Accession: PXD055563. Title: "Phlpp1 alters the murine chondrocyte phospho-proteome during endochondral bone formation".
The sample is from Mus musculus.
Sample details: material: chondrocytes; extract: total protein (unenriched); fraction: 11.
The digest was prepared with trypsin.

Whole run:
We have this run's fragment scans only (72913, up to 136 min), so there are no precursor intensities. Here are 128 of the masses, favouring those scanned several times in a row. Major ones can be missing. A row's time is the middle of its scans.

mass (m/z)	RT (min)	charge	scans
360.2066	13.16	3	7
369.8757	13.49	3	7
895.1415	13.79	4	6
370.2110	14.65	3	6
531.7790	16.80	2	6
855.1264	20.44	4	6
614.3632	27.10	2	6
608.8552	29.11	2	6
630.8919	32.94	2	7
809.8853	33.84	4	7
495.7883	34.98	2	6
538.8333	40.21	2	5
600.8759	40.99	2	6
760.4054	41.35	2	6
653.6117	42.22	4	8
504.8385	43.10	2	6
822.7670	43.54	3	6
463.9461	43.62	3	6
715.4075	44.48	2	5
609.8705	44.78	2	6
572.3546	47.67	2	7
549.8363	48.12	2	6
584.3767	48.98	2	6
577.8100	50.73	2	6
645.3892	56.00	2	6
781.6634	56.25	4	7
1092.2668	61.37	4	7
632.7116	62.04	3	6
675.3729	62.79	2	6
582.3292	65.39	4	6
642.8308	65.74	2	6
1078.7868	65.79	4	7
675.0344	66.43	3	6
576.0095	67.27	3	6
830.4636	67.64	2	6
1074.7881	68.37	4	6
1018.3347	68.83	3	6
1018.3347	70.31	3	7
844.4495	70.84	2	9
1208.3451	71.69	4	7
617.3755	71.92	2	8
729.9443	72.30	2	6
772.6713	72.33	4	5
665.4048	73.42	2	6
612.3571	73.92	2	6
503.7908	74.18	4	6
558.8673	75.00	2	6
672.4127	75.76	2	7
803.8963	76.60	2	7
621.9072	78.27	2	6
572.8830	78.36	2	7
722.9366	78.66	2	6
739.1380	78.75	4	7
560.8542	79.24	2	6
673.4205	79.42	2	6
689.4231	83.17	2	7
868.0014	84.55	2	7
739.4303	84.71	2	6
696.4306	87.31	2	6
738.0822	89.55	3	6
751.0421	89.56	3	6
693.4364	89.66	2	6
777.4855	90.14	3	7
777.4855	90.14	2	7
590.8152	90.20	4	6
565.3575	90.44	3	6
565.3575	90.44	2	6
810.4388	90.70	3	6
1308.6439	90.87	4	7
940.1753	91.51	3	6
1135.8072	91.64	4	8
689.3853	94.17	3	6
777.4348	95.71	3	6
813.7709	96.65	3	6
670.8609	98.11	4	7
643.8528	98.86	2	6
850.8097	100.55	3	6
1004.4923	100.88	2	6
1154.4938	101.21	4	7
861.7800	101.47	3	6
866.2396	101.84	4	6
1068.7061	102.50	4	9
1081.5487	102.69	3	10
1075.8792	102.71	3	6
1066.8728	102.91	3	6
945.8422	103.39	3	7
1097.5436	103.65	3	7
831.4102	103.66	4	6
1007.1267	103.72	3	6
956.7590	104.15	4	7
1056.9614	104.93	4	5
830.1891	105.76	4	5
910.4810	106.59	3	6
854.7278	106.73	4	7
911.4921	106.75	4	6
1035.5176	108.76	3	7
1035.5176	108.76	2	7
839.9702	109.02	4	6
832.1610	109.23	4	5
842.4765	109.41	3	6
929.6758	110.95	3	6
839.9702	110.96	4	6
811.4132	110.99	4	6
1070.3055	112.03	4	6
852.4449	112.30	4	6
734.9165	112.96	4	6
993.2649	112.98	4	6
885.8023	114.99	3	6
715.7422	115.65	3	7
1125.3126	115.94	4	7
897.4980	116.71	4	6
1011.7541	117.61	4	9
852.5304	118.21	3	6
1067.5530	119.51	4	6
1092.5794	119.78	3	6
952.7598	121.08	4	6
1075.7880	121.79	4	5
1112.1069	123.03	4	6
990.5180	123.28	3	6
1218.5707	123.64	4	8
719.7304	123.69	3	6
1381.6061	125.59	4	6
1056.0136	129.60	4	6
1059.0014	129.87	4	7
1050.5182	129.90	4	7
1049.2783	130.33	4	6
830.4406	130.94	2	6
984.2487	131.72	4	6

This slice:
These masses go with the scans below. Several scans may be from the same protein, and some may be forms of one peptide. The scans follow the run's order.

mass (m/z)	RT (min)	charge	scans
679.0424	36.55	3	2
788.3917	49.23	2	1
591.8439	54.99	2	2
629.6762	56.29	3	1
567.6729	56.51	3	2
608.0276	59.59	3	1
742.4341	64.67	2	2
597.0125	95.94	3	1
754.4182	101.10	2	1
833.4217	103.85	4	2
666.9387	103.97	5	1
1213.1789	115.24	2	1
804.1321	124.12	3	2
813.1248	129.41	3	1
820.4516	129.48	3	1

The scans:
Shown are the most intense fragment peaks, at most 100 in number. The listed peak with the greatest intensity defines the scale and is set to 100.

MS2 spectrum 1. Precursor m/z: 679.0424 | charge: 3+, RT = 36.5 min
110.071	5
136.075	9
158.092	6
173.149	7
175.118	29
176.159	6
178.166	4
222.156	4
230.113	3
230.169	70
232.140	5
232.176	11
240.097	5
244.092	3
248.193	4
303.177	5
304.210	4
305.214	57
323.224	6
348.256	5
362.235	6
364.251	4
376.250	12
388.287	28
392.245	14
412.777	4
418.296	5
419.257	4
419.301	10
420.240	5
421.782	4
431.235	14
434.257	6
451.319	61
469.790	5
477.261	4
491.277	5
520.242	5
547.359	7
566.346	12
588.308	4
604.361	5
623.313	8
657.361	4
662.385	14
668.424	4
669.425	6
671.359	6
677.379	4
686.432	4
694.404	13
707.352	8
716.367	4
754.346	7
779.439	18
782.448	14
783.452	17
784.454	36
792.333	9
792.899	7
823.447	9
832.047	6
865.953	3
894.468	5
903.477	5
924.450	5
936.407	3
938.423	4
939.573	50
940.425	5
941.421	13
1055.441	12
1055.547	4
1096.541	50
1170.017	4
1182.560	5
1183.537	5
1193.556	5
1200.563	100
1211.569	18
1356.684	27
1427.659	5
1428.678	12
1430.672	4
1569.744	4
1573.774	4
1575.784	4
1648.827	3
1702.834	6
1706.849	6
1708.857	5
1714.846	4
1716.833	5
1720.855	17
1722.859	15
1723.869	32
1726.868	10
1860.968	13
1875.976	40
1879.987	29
Identified fragments:
mz,ion
305.214,whole tag
364.251,a1
392.245,b1
412.777,b2++
451.319,y1
566.346,y2
671.359,b7++
677.379,y3-NH3
694.404,y3
792.899,b9++
823.447,y4
939.573,b3
1096.541,y7
1193.556,y8-H2O
1211.569,y8
Peptide: (+304.21)-SK(+304.21)N(+0.98)GSEEQDK(+304.21)
Confidence: almost certain, 99%
Protein: Kinectin (Ktn1, Q61595)

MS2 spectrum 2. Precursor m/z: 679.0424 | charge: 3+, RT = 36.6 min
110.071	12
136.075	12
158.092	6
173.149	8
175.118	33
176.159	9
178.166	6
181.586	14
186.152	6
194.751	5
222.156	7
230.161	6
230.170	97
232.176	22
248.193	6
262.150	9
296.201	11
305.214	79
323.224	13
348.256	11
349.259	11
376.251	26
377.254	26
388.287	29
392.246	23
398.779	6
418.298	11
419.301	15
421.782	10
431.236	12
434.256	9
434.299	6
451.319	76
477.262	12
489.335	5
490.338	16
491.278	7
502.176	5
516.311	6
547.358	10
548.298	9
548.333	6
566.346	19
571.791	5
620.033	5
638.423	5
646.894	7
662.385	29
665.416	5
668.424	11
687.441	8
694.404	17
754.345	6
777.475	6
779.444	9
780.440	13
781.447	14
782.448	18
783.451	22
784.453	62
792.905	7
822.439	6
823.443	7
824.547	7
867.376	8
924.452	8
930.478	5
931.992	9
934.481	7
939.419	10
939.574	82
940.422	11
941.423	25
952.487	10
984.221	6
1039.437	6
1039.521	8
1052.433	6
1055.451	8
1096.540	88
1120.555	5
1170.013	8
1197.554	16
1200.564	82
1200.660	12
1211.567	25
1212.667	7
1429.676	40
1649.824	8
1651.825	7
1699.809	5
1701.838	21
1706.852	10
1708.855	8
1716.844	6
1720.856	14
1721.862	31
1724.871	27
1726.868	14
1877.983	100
Same precursor as scan 1 and at about the same time. The peaks in common include that scan's b3, b9++, y1, y2, y3, y4, y7 and y8.
Identified fragments:
mz,ion
305.214,whole tag
392.246,b1
451.319,y1
502.176,internal EEQD
548.333,y2-H2O
566.346,y2
694.404,y3
792.905,b9++
822.439,y9++
823.443,y4
824.547,b2
934.481,y5-H2O
939.574,b3
952.487,y5
1039.521,y6
1096.540,y7
1211.567,y8
1212.667,b6
Peptide: (+304.21)-SK(+304.21)N(+0.98)GSEEQDK(+304.21)
Confidence: almost certain, 99%
Protein: Kinectin (Ktn1, Q61595)

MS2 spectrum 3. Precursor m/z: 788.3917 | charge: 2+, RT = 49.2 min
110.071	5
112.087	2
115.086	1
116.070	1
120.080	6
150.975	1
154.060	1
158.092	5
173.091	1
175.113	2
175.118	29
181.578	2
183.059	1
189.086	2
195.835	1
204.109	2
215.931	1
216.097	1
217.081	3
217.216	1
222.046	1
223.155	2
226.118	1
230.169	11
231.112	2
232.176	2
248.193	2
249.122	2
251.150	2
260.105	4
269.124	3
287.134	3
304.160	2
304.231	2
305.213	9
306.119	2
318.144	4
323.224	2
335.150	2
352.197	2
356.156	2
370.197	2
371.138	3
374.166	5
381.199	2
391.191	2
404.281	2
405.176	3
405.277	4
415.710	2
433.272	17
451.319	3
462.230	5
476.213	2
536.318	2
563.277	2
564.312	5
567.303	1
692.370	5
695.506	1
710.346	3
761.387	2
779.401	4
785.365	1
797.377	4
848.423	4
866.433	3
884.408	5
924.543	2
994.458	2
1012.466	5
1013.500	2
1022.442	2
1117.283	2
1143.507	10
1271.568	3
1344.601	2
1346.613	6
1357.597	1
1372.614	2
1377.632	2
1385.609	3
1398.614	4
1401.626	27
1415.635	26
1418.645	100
Identified fragments:
mz,ion
112.087,imm. R-NH3
120.080,imm. F
158.092,y1-NH3
175.118,y1
287.134,y2-NH3
304.160,y2
305.213,whole tag
374.166,y3-NH3
391.191,y3
405.277,a1
433.272,b1
462.230,y4
536.318,a2
563.277,y5
564.312,b2
692.370,b3
710.346,y6
761.387,b4-H2O
779.401,b4
797.377,y7
848.423,b5-H2O
866.433,b5
884.408,y8
994.458,y9-H2O
1012.466,y9
1013.500,b6
1143.507,y10
Peptide: (+304.21)-QMQSSFTASER
Confidence: almost certain, 99%
Protein: Kinectin (Ktn1, Q61595)

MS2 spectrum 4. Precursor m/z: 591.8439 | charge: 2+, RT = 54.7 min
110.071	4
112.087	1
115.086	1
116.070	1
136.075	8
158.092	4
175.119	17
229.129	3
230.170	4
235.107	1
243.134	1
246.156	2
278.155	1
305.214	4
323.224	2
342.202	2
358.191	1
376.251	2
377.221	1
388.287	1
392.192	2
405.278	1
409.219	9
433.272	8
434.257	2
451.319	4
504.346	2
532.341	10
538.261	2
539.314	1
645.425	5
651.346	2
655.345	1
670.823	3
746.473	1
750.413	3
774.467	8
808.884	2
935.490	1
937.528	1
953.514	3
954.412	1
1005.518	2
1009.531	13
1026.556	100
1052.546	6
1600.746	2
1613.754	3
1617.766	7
Identified fragments:
mz,ion
112.087,imm. R-NH3
136.075,imm. Y
158.092,y1-NH3
175.119,y1
229.129,y2-NH3
246.156,y2
305.214,whole tag
342.202,internal VIE
392.192,y3-NH3
405.278,a1
409.219,y3
433.272,b1
504.346,a2
532.341,b2
538.261,y4
645.425,b3
651.346,y5
746.473,a4
750.413,y6
774.467,b4
937.528,b5
Peptide: (+304.21)-QVIEYAR
Confidence: almost certain, 99%
Protein: 26S proteasome non-ATPase regulatory subunit 8 (Psmd8, Q9CX56)

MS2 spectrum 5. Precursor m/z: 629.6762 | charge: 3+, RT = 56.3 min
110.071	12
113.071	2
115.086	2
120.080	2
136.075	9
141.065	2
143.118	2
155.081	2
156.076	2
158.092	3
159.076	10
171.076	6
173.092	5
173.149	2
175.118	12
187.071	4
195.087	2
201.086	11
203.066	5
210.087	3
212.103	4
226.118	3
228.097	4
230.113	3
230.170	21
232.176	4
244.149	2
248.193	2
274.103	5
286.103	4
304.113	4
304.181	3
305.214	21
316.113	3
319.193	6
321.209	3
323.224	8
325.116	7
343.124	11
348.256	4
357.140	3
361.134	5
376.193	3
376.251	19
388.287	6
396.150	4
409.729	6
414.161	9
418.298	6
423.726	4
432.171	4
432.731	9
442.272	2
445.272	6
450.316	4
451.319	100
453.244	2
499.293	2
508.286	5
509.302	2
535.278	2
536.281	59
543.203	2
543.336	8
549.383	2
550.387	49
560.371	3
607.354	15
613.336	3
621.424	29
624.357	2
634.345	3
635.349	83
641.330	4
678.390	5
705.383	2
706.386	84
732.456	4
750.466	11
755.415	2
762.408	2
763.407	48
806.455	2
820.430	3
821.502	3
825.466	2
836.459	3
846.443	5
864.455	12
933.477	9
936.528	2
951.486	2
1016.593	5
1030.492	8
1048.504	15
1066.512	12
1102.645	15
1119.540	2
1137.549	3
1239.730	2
Identified fragments:
mz,ion
141.065,internal GT-H2O
159.076,internal GT
173.092,internal AE-CO
187.071,internal DA
201.086,internal AE
203.066,internal SD
212.103,internal AGT-H2O
230.113,internal AGT
274.103,internal SDA
286.103,internal TSD-H2O
304.113,internal TSD
305.214,whole tag
316.113,internal DAE
348.256,a1
361.134,internal GTSD
376.251,b1
451.319,y1
508.286,a2
536.281,b2
550.387,y2
607.354,a3
621.424,y3
635.349,b3
678.390,a4
706.386,b4
732.456,y4-H2O
750.466,y4
763.407,b5
821.502,y5
836.459,a6
846.443,b6-H2O
864.455,b6
933.477,b7-H2O
936.528,y6
951.486,b7
1048.504,b8-H2O
1066.512,b8
1119.540,b9-H2O
1137.549,b9
Peptide: (+304.21)-AC(+57.02)VAGTSDAEAVK(+304.21)
Confidence: almost certain, 99%
Protein: Kinectin (Ktn1, Q61595)

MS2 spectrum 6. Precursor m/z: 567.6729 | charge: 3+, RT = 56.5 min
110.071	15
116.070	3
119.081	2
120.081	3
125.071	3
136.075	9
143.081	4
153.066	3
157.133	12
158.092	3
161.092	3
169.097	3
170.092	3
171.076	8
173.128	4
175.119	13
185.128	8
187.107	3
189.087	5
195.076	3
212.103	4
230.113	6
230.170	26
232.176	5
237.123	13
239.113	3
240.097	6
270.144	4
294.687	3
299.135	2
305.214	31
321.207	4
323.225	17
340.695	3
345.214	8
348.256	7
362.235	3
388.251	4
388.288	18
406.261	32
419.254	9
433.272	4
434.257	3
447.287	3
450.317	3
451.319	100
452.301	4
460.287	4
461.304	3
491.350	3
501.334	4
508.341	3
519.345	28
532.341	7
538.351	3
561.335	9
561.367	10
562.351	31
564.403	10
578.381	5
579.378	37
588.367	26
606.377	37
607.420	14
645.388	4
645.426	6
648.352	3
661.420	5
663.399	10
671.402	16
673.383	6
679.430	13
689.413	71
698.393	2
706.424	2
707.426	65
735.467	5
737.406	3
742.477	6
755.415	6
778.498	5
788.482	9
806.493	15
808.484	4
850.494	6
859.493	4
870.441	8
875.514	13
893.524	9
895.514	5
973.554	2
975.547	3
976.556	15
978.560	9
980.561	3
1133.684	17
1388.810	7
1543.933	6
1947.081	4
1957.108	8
Identified fragments:
mz,ion
161.092,internal ST-CO
169.097,internal VS-H2O
171.076,internal ST-H2O
187.107,internal VS
189.087,internal ST
212.103,internal QT-H2O
230.113,internal QT
305.214,whole tag
406.261,b1
451.319,y1
491.350,a2
501.334,b2-H2O
519.345,b2
561.367,y2-H2O
562.351,y2-NH3
578.381,a3
579.378,y2
588.367,b3-H2O
606.377,b3
663.399,y3-NH3
679.430,a4
689.413,b4-H2O
707.426,b4
778.498,a5
788.482,b5-H2O
806.493,b5
808.484,y4
875.514,b6-H2O
893.524,b6
895.514,y5
Peptide: (+304.21)-TLSTVSQTQK(+304.21)
Confidence: about even, 50%
Runners-up: (+304.21)-TLSTVSTQQK(+304.21) - less likely, 25%

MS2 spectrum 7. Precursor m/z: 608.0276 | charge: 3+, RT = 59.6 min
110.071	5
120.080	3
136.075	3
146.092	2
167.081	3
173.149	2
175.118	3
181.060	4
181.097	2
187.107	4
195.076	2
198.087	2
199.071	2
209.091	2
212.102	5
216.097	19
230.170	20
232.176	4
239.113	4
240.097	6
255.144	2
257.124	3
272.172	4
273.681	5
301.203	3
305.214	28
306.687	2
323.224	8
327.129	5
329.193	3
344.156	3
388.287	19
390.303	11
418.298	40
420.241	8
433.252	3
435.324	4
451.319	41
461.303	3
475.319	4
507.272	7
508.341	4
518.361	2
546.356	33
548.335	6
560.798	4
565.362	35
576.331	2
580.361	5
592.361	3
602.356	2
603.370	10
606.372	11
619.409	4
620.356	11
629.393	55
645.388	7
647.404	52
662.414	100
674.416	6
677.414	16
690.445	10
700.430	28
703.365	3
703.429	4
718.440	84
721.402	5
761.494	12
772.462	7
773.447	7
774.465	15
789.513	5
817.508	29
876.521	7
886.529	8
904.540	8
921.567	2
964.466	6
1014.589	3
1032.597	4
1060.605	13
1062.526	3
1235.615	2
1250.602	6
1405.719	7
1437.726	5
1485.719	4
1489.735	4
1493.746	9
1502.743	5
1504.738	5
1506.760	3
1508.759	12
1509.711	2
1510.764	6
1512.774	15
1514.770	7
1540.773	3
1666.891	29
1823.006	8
Identified fragments:
mz,ion
187.107,internal VS
198.087,internal SQ-H2O
212.102,internal PN
216.097,internal SQ
257.124,internal QQ
305.214,whole tag
344.156,internal SQQ
390.303,a1
418.298,b1
451.319,y1
518.361,a2
546.356,b2
548.335,y2-NH3
565.362,y2
602.356,p-NH3+++
619.409,a3
629.393,b3-H2O
645.388,y3-NH3
647.404,b3
662.414,y3
690.445,a4
700.430,b4-H2O
718.440,b4
772.462,y4-H2O
773.447,y4-NH3
789.513,a5
817.508,b5
886.529,b6-H2O
904.540,b6
1014.589,b7-H2O
1032.597,b7
Peptide: (+304.21)-LQTAVSQQPNK(+304.21)
Confidence: almost certain, 99%
Protein: Kinectin (Ktn1, Q61595)
Apparently also in the isolation window: (+304.21)-IGIDEDDK(+304.21)GPR (3+, m/z 608.34): y1 175.118, y2 272.172, y3 329.193, b2 475.319, b4 703.429, y4 761.494, y5 876.521, b7 1062.526, y8 1235.615, y10 1405.719

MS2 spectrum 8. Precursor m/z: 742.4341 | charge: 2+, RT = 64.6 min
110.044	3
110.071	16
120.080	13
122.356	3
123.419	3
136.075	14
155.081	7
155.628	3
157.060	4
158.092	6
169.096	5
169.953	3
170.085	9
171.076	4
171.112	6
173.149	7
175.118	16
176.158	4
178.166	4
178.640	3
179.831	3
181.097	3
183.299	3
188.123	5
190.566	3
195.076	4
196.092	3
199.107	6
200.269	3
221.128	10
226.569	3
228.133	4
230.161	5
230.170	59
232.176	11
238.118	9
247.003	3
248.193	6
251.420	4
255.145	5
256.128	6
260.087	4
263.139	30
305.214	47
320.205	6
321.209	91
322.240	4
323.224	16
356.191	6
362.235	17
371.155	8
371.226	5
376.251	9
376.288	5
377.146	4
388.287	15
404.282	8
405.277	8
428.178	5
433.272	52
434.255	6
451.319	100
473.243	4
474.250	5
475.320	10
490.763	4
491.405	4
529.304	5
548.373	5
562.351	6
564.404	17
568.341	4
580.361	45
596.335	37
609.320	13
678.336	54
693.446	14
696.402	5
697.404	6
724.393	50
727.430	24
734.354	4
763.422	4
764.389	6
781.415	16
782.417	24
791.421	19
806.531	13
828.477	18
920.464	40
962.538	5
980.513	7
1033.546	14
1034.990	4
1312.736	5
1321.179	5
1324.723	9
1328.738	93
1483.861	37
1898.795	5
Identified fragments:
mz,ion
305.214,whole tag
434.255,b1
451.319,y1
564.404,y2
678.336,b3
693.446,y3
763.422,a4
791.421,b4
806.531,y4
920.464,b5
1033.546,b6
Peptide: (+304.21)-EDELELK(+304.21)
Confidence: less likely, 30%
Runners-up: (+304.21)-GSNDLEIK(+304.21) - less likely, 15%; EK(+304.21)DNEIK(+304.21) - less likely, 10%

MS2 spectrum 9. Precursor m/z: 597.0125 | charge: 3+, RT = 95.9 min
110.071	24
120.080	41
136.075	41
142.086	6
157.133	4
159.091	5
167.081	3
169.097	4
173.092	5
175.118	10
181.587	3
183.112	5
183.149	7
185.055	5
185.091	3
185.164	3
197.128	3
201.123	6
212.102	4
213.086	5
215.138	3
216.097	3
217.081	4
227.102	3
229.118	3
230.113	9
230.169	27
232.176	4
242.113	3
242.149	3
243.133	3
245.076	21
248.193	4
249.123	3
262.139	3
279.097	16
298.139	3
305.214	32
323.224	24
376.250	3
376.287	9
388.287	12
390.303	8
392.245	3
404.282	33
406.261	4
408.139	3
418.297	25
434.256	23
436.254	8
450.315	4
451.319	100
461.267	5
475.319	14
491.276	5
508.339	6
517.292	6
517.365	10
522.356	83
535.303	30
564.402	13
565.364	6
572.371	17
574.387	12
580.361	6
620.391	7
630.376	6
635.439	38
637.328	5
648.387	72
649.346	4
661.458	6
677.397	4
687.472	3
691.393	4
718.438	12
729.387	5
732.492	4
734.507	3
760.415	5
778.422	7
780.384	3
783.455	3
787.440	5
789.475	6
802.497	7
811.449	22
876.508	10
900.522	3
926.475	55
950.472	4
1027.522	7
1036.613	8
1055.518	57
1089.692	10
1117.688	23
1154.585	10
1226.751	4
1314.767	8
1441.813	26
Identified fragments:
mz,ion
136.075,imm. Y
197.128,internal TL-H2O
201.123,internal EV-CO
215.138,internal TL
217.081,internal DE-CO
229.118,internal EV
245.076,internal DE
279.097,internal YD
305.214,whole tag
406.261,a1
408.139,internal YDE
434.256,b1
451.319,y1
517.292,b2-H2O
522.356,y2
535.303,b2
620.391,a3
630.376,b3-H2O
635.439,y3
648.387,b3
734.507,y4
783.455,a4
811.449,b4
926.475,b5
1027.522,a6
1055.518,b6
1154.585,b7
Peptide: (+304.21)-ETLYDEVLAK(+304.21)
Confidence: almost certain, 99%
Protein: Kinectin (Ktn1, Q61595)
Apparently also in the isolation window: (+304.21)-SVAESLLQVGVTQR (3+, m/z 597.68): y1 175.118, b4 691.393, b5 778.422, y7 787.440, y8 900.522

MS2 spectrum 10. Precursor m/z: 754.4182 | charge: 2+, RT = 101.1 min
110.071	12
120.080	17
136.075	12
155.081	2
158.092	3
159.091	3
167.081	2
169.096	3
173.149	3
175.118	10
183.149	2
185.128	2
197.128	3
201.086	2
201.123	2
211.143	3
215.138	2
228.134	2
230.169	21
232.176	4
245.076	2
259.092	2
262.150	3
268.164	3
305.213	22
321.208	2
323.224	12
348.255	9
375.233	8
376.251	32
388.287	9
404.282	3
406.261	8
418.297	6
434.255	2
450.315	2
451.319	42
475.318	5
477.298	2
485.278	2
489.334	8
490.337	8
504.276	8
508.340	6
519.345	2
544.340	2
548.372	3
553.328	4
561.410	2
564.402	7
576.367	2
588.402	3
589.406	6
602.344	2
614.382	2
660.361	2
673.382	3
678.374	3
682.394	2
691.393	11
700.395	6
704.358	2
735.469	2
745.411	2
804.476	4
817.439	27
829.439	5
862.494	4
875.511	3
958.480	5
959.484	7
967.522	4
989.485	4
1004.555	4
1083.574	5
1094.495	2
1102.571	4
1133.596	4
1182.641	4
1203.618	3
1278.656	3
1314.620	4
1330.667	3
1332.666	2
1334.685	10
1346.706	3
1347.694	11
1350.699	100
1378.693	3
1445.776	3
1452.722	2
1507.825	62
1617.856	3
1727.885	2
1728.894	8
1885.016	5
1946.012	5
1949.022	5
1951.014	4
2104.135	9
Identified fragments:
mz,ion
158.092,y1-NH3
175.118,y1
262.150,y2
305.213,whole tag
375.233,y3
406.261,b1
504.276,y4
519.345,b2
548.372,a3
576.367,b3
673.382,b4-H2O
691.393,b4
704.358,y6
745.411,p-H2O++
804.476,b5
817.439,y7
875.511,b6
989.485,y9
1004.555,b7
1102.571,y10
1133.596,b8
1507.825,p
Peptide: (+304.21)-TLGDLAEELSR
Confidence: almost certain, 99%
Protein: Protein misato homolog 1 (Msto1, Q2YDW2)

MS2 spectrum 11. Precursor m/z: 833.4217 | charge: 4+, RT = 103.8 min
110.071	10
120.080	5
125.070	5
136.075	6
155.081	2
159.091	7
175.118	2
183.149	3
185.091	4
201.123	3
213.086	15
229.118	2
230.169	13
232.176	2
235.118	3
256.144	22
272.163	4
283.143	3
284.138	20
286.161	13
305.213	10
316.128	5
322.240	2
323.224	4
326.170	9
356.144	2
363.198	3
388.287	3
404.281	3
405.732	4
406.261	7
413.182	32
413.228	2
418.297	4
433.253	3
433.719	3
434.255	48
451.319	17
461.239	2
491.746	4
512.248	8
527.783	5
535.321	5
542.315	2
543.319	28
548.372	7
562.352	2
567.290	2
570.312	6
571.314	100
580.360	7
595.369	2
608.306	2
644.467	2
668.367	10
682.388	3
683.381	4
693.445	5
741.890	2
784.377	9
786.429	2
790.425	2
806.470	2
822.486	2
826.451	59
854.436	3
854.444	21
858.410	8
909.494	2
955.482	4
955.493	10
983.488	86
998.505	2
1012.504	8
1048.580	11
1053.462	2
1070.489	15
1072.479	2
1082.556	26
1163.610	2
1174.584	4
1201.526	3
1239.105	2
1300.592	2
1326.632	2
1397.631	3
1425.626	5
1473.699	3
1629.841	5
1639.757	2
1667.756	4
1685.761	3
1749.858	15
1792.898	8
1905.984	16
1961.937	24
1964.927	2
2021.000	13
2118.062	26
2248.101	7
Identified fragments:
mz,ion
110.071,imm. H
120.080,imm. F
136.075,imm. Y
159.091,imm. W
185.091,internal PD-CO
201.123,internal EV-CO
213.086,internal PD
229.118,internal EV
235.118,internal HP
256.144,internal PW-CO
284.138,internal PW
286.161,b2++
305.213,whole tag
316.128,internal WE
326.170,internal PDL
356.144,internal PEE
406.261,a1
413.182,internal PWE
434.255,b1
451.319,y1
512.248,internal PWEV
543.319,a2
562.352,y2-H2O
571.314,b2
580.360,y2
668.367,b3
693.445,y3
741.890,y9++
822.486,y4
826.451,a4
854.444,b4
955.493,a5
983.488,b5
1048.580,y6
1082.556,b6
1163.610,y7
1174.584,y16++
1239.105,y17++
1629.841,y10
1792.898,y11
1905.984,y12
2021.000,y13
2118.062,y14
Peptide: (+304.21)-EHPWEVMPDLYFYRDPEEIEK(+304.21)
Confidence: almost certain, 99%
Protein: Small ribosomal subunit protein uS2 (Rpsa, P14206)

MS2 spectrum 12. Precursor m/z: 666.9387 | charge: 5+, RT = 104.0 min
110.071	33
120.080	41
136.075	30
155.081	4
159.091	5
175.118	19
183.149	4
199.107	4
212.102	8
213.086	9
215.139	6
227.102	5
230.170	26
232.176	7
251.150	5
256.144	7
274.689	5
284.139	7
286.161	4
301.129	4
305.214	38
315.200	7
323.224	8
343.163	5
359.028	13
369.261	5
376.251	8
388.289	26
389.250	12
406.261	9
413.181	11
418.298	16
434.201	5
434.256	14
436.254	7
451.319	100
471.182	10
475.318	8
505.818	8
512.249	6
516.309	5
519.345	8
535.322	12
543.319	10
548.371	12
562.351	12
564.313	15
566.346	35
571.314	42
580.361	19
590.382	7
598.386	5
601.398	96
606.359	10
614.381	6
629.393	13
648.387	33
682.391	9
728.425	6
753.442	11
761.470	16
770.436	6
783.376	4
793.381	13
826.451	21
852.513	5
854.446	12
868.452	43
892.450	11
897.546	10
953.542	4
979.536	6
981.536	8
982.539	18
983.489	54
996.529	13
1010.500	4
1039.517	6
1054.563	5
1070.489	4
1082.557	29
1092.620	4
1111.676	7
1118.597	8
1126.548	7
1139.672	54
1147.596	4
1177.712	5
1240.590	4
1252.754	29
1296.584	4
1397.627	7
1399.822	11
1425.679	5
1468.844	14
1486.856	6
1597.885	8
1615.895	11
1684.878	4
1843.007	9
The same neutral mass as scan 11, at another charge and at about the same time. Shared peaks include scan 11's b1, b2, b2++, b4, b5, b6, y1 and y2.
Identified fragments:
mz,ion
110.071,imm. H
120.080,imm. F
136.075,imm. Y
159.091,imm. W
286.161,b2++
305.214,whole tag
406.261,a1
413.181,internal PWE
434.256,b1
451.319,y1
512.249,internal PWEV
543.319,a2
562.351,y2-H2O
571.314,b2
580.361,y2
826.451,a4
854.446,b4
983.489,b5
1054.563,a6
1082.557,b6
1425.679,b9
Peptide: (+304.21)-EHPWEVMPDLYFYRDPEEIEK(+304.21)
Confidence: highly likely, 90%
Protein: Small ribosomal subunit protein uS2 (Rpsa, P14206)

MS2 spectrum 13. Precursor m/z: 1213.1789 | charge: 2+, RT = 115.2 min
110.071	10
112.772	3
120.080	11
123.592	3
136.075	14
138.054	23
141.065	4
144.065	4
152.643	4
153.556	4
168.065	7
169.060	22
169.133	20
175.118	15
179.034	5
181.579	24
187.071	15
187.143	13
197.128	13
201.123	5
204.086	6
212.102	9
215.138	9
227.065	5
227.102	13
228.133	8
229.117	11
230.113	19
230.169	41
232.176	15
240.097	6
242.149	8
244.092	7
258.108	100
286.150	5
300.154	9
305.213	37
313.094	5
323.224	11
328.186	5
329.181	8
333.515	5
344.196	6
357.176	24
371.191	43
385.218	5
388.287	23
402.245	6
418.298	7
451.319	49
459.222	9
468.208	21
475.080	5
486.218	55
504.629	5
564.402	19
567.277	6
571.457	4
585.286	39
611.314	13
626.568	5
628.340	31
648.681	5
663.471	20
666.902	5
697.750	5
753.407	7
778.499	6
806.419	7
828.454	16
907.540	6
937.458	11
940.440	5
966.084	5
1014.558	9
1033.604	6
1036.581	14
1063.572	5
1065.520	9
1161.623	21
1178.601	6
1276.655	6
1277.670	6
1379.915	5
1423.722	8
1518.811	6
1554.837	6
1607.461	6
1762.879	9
Identified fragments:
mz,ion
169.060,b2-H2O
187.071,b2
230.113,a3
240.097,b3-H2O
242.149,internal GAL
258.108,b3
300.154,internal ALD
305.213,whole tag
328.186,internal LDV
357.176,internal GALD
371.191,b4
451.319,y1
468.208,b5-H2O
486.218,b5
564.402,y2
567.277,b6-H2O
585.286,b6
663.471,y3
778.499,y4
806.419,internal K(+304.21)EED
907.540,y5
940.440,b9-NH3
1036.581,y6
1518.811,b11
1762.879,b13
Peptide: (+42.01)-SGALDVLQMK(+304.21)EEDVLK(+304.21)
Confidence: almost certain, 99%
Protein: Small ribosomal subunit protein uS2 (Rpsa, P14206)

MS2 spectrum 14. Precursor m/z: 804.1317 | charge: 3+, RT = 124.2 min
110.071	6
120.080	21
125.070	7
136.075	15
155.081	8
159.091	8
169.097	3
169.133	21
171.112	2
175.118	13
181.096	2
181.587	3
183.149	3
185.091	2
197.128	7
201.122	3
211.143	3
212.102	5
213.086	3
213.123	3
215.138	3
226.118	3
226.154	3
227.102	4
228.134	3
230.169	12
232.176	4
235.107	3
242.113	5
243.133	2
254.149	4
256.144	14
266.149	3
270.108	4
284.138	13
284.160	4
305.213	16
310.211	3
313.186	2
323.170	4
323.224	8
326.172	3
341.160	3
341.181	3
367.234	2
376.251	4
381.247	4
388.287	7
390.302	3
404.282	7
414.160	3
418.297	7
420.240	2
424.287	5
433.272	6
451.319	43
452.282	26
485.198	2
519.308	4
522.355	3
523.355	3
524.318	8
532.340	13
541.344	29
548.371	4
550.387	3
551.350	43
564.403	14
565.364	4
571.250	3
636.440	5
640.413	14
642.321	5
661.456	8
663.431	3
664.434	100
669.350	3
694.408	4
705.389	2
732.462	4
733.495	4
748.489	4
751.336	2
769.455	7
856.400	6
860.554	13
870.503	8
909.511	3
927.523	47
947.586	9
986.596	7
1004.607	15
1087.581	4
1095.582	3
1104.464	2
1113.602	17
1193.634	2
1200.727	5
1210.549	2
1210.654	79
Identified fragments:
mz,ion
120.080,imm. F
155.081,internal GP
159.091,imm. W
169.133,internal PV-CO
175.118,y1
183.149,internal LP-CO
197.128,internal PV
211.143,internal LP
242.113,internal SGP
254.149,internal GPV
256.144,internal PW-CO
266.149,internal PVS-H2O
284.138,internal PW
284.160,internal PVS
305.213,whole tag
310.211,internal VLP
326.172,internal EVP
341.160,internal PWG
341.181,internal PVSG
367.234,internal PGVI
424.287,a1
452.282,b1
523.355,a2
524.318,y5-NH3
541.344,y5
551.350,b2
571.250,internal PWGTE
636.440,a3
640.413,y6
664.434,b3
769.455,y7
860.554,b5
870.503,y8
909.511,y9-H2O
927.523,y9
947.586,b6
986.596,b7-H2O
1004.607,b7
1095.582,y10-H2O
1113.602,y10
1193.634,y11-NH3
1200.727,b9
1210.654,y11
Peptide: (+304.21)-FVLPVSGPVPWGTEVPGVIR
Confidence: almost certain, 99%
Protein: Protein OSCP1 (Oscp1, Q8BHW2)

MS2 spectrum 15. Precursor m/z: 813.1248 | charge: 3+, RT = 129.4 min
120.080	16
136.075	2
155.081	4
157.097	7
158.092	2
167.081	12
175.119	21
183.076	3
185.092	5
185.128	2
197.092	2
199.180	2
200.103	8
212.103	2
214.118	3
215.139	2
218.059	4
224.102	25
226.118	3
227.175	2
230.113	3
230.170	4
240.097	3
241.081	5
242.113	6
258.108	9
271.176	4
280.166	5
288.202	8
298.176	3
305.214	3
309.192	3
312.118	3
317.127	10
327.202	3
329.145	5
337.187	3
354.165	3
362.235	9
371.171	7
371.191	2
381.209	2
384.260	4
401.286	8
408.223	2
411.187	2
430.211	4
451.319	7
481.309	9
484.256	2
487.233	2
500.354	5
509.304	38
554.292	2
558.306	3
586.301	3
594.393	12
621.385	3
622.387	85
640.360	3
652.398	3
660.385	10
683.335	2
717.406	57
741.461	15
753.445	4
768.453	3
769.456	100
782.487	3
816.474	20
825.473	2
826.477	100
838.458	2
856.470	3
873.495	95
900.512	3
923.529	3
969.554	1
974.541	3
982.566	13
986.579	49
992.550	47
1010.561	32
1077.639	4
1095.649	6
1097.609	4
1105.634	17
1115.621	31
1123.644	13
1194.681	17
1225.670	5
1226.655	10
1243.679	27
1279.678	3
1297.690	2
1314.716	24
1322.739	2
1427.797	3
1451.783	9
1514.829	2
Identified fragments:
mz,ion
120.080,imm. F
155.081,internal GP
157.097,internal GV
158.092,y1-NH3
167.081,internal PS-H2O
175.119,y1
185.092,internal PS
185.128,internal LA
199.180,internal LI-CO
200.103,internal AQ
214.118,internal GVG
218.059,internal GC(+57.02)
224.102,internal GPS-H2O
227.175,internal LI
230.113,internal QE-CO
240.097,internal QE-H2O
242.113,internal GPS
258.108,internal QE
271.176,y2-NH3
280.166,internal PSL-H2O
288.202,y2
298.176,internal PSL
305.214,whole tag
317.127,internal VGC(+57.02)
327.202,internal LGVG
329.145,internal AQE
362.235,b1
371.191,internal QEL
384.260,y3-NH3
401.286,y3
430.211,internal GC(+57.02)VL
481.309,a2
500.354,y4
509.304,b2
594.393,a3
622.387,b3
660.385,y5
717.406,y6
741.461,a4
769.456,b4
816.474,y7
826.477,b5
856.470,y8-NH3
873.495,y8
923.529,b6
969.554,y9-NH3
982.566,a7
986.579,y9
992.550,b7-H2O
1010.561,b7
1095.649,a8
1097.609,y10-H2O
1105.634,b8-H2O
1115.621,y10
1123.644,b8
1194.681,b9
1225.670,y11-H2O
1226.655,y11-NH3
1243.679,y11
1297.690,y12-NH3
1314.716,y12
1322.739,b10
1427.797,y13
1451.783,b11
1514.829,y14
Peptide: (+304.21)-GFLFGPSLAQELGVGC(+57.02)VLIR
Confidence: almost certain, 99%
Protein: Adenine phosphoribosyltransferase (Aprt, P08030)

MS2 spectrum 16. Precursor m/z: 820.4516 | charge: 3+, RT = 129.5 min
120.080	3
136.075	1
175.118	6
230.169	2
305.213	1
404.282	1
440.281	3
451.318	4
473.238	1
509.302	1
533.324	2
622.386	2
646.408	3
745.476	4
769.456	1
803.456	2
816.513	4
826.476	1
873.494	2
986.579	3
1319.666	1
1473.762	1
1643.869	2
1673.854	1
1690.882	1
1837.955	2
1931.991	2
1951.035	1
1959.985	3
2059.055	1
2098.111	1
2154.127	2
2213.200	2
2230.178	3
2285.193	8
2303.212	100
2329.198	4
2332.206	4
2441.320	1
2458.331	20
Against scan 15, this peptide measures about 21.98 Da heavier. Shared peaks include that scan's b2, b3, b4, b5, y1, y8 and y9. Moved by the same mass: that scan's b11 to 1473.762.
Identified fragments:
mz,ion
120.080,imm. F
175.118,y1
305.213,whole tag
509.302,b2
622.386,b3
769.456,b4
826.476,b5
873.494,y8
986.579,y9
1319.666,y12-NH3
1473.762,b11
1643.869,b13
1673.854,y16-NH3
1690.882,y16
1837.955,y17
1931.991,a16
1951.035,y18
1959.985,b16
2059.055,b17
2098.111,y19
2154.127,b18-H2O
Peptide: (+304.21)-GFLFGPSLAQELGVGC(+57.02)VLIR with a sodium ion in place of a proton (+21.982 Da) (unlocalised)
Confidence: highly likely, 90%
Protein: Adenine phosphoribosyltransferase (Aprt, P08030)

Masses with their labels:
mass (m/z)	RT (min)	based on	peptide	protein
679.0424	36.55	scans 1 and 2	(+304.21)-SK(+304.21)N(+0.98)GSEEQDK(+304.21)	Ktn1
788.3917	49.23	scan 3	(+304.21)-QMQSSFTASER	Ktn1
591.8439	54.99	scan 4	(+304.21)-QVIEYAR	Psmd8
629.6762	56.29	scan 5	(+304.21)-AC(+57.02)VAGTSDAEAVK(+304.21)	Ktn1
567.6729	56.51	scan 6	(+304.21)-TLSTVSQTQK(+304.21) (uncertain)	-
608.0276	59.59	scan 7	(+304.21)-LQTAVSQQPNK(+304.21)	Ktn1
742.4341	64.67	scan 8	(+304.21)-EDELELK(+304.21) (only a guess)	-
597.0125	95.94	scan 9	(+304.21)-ETLYDEVLAK(+304.21)	Ktn1
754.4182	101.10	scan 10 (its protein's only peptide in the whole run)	(+304.21)-TLGDLAEELSR	Msto1 (rests on one peptide)
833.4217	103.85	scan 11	(+304.21)-EHPWEVMPDLYFYRDPEEIEK(+304.21)	Rpsa
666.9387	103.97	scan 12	(+304.21)-EHPWEVMPDLYFYRDPEEIEK(+304.21)	Rpsa
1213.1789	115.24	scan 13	(+42.01)-SGALDVLQMK(+304.21)EEDVLK(+304.21)	Rpsa
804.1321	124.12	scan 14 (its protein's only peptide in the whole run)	(+304.21)-FVLPVSGPVPWGTEVPGVIR	Oscp1 (rests on one peptide)
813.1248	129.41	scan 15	(+304.21)-GFLFGPSLAQELGVGC(+57.02)VLIR	Aprt
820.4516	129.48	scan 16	(+304.21)-GFLFGPSLAQELGVGC(+57.02)VLIR plus a sodium ion in place of a proton (+21.982 Da), site not determined	Aprt

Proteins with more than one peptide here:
- Scans 1, 2, 3, 5, 7 and 9: 5 peptides of Kinectin (Ktn1, Q61595). These scans cover residues 31-40, 172-181, 720-730, 1080-1092 and 1153-1163 of its 1327 residues.
- Scans 11, 12 and 13: 2 peptides of Small ribosomal subunit protein uS2 (Rpsa, P14206). These scans cover residues 2-17 and 192-212 of its 295 residues.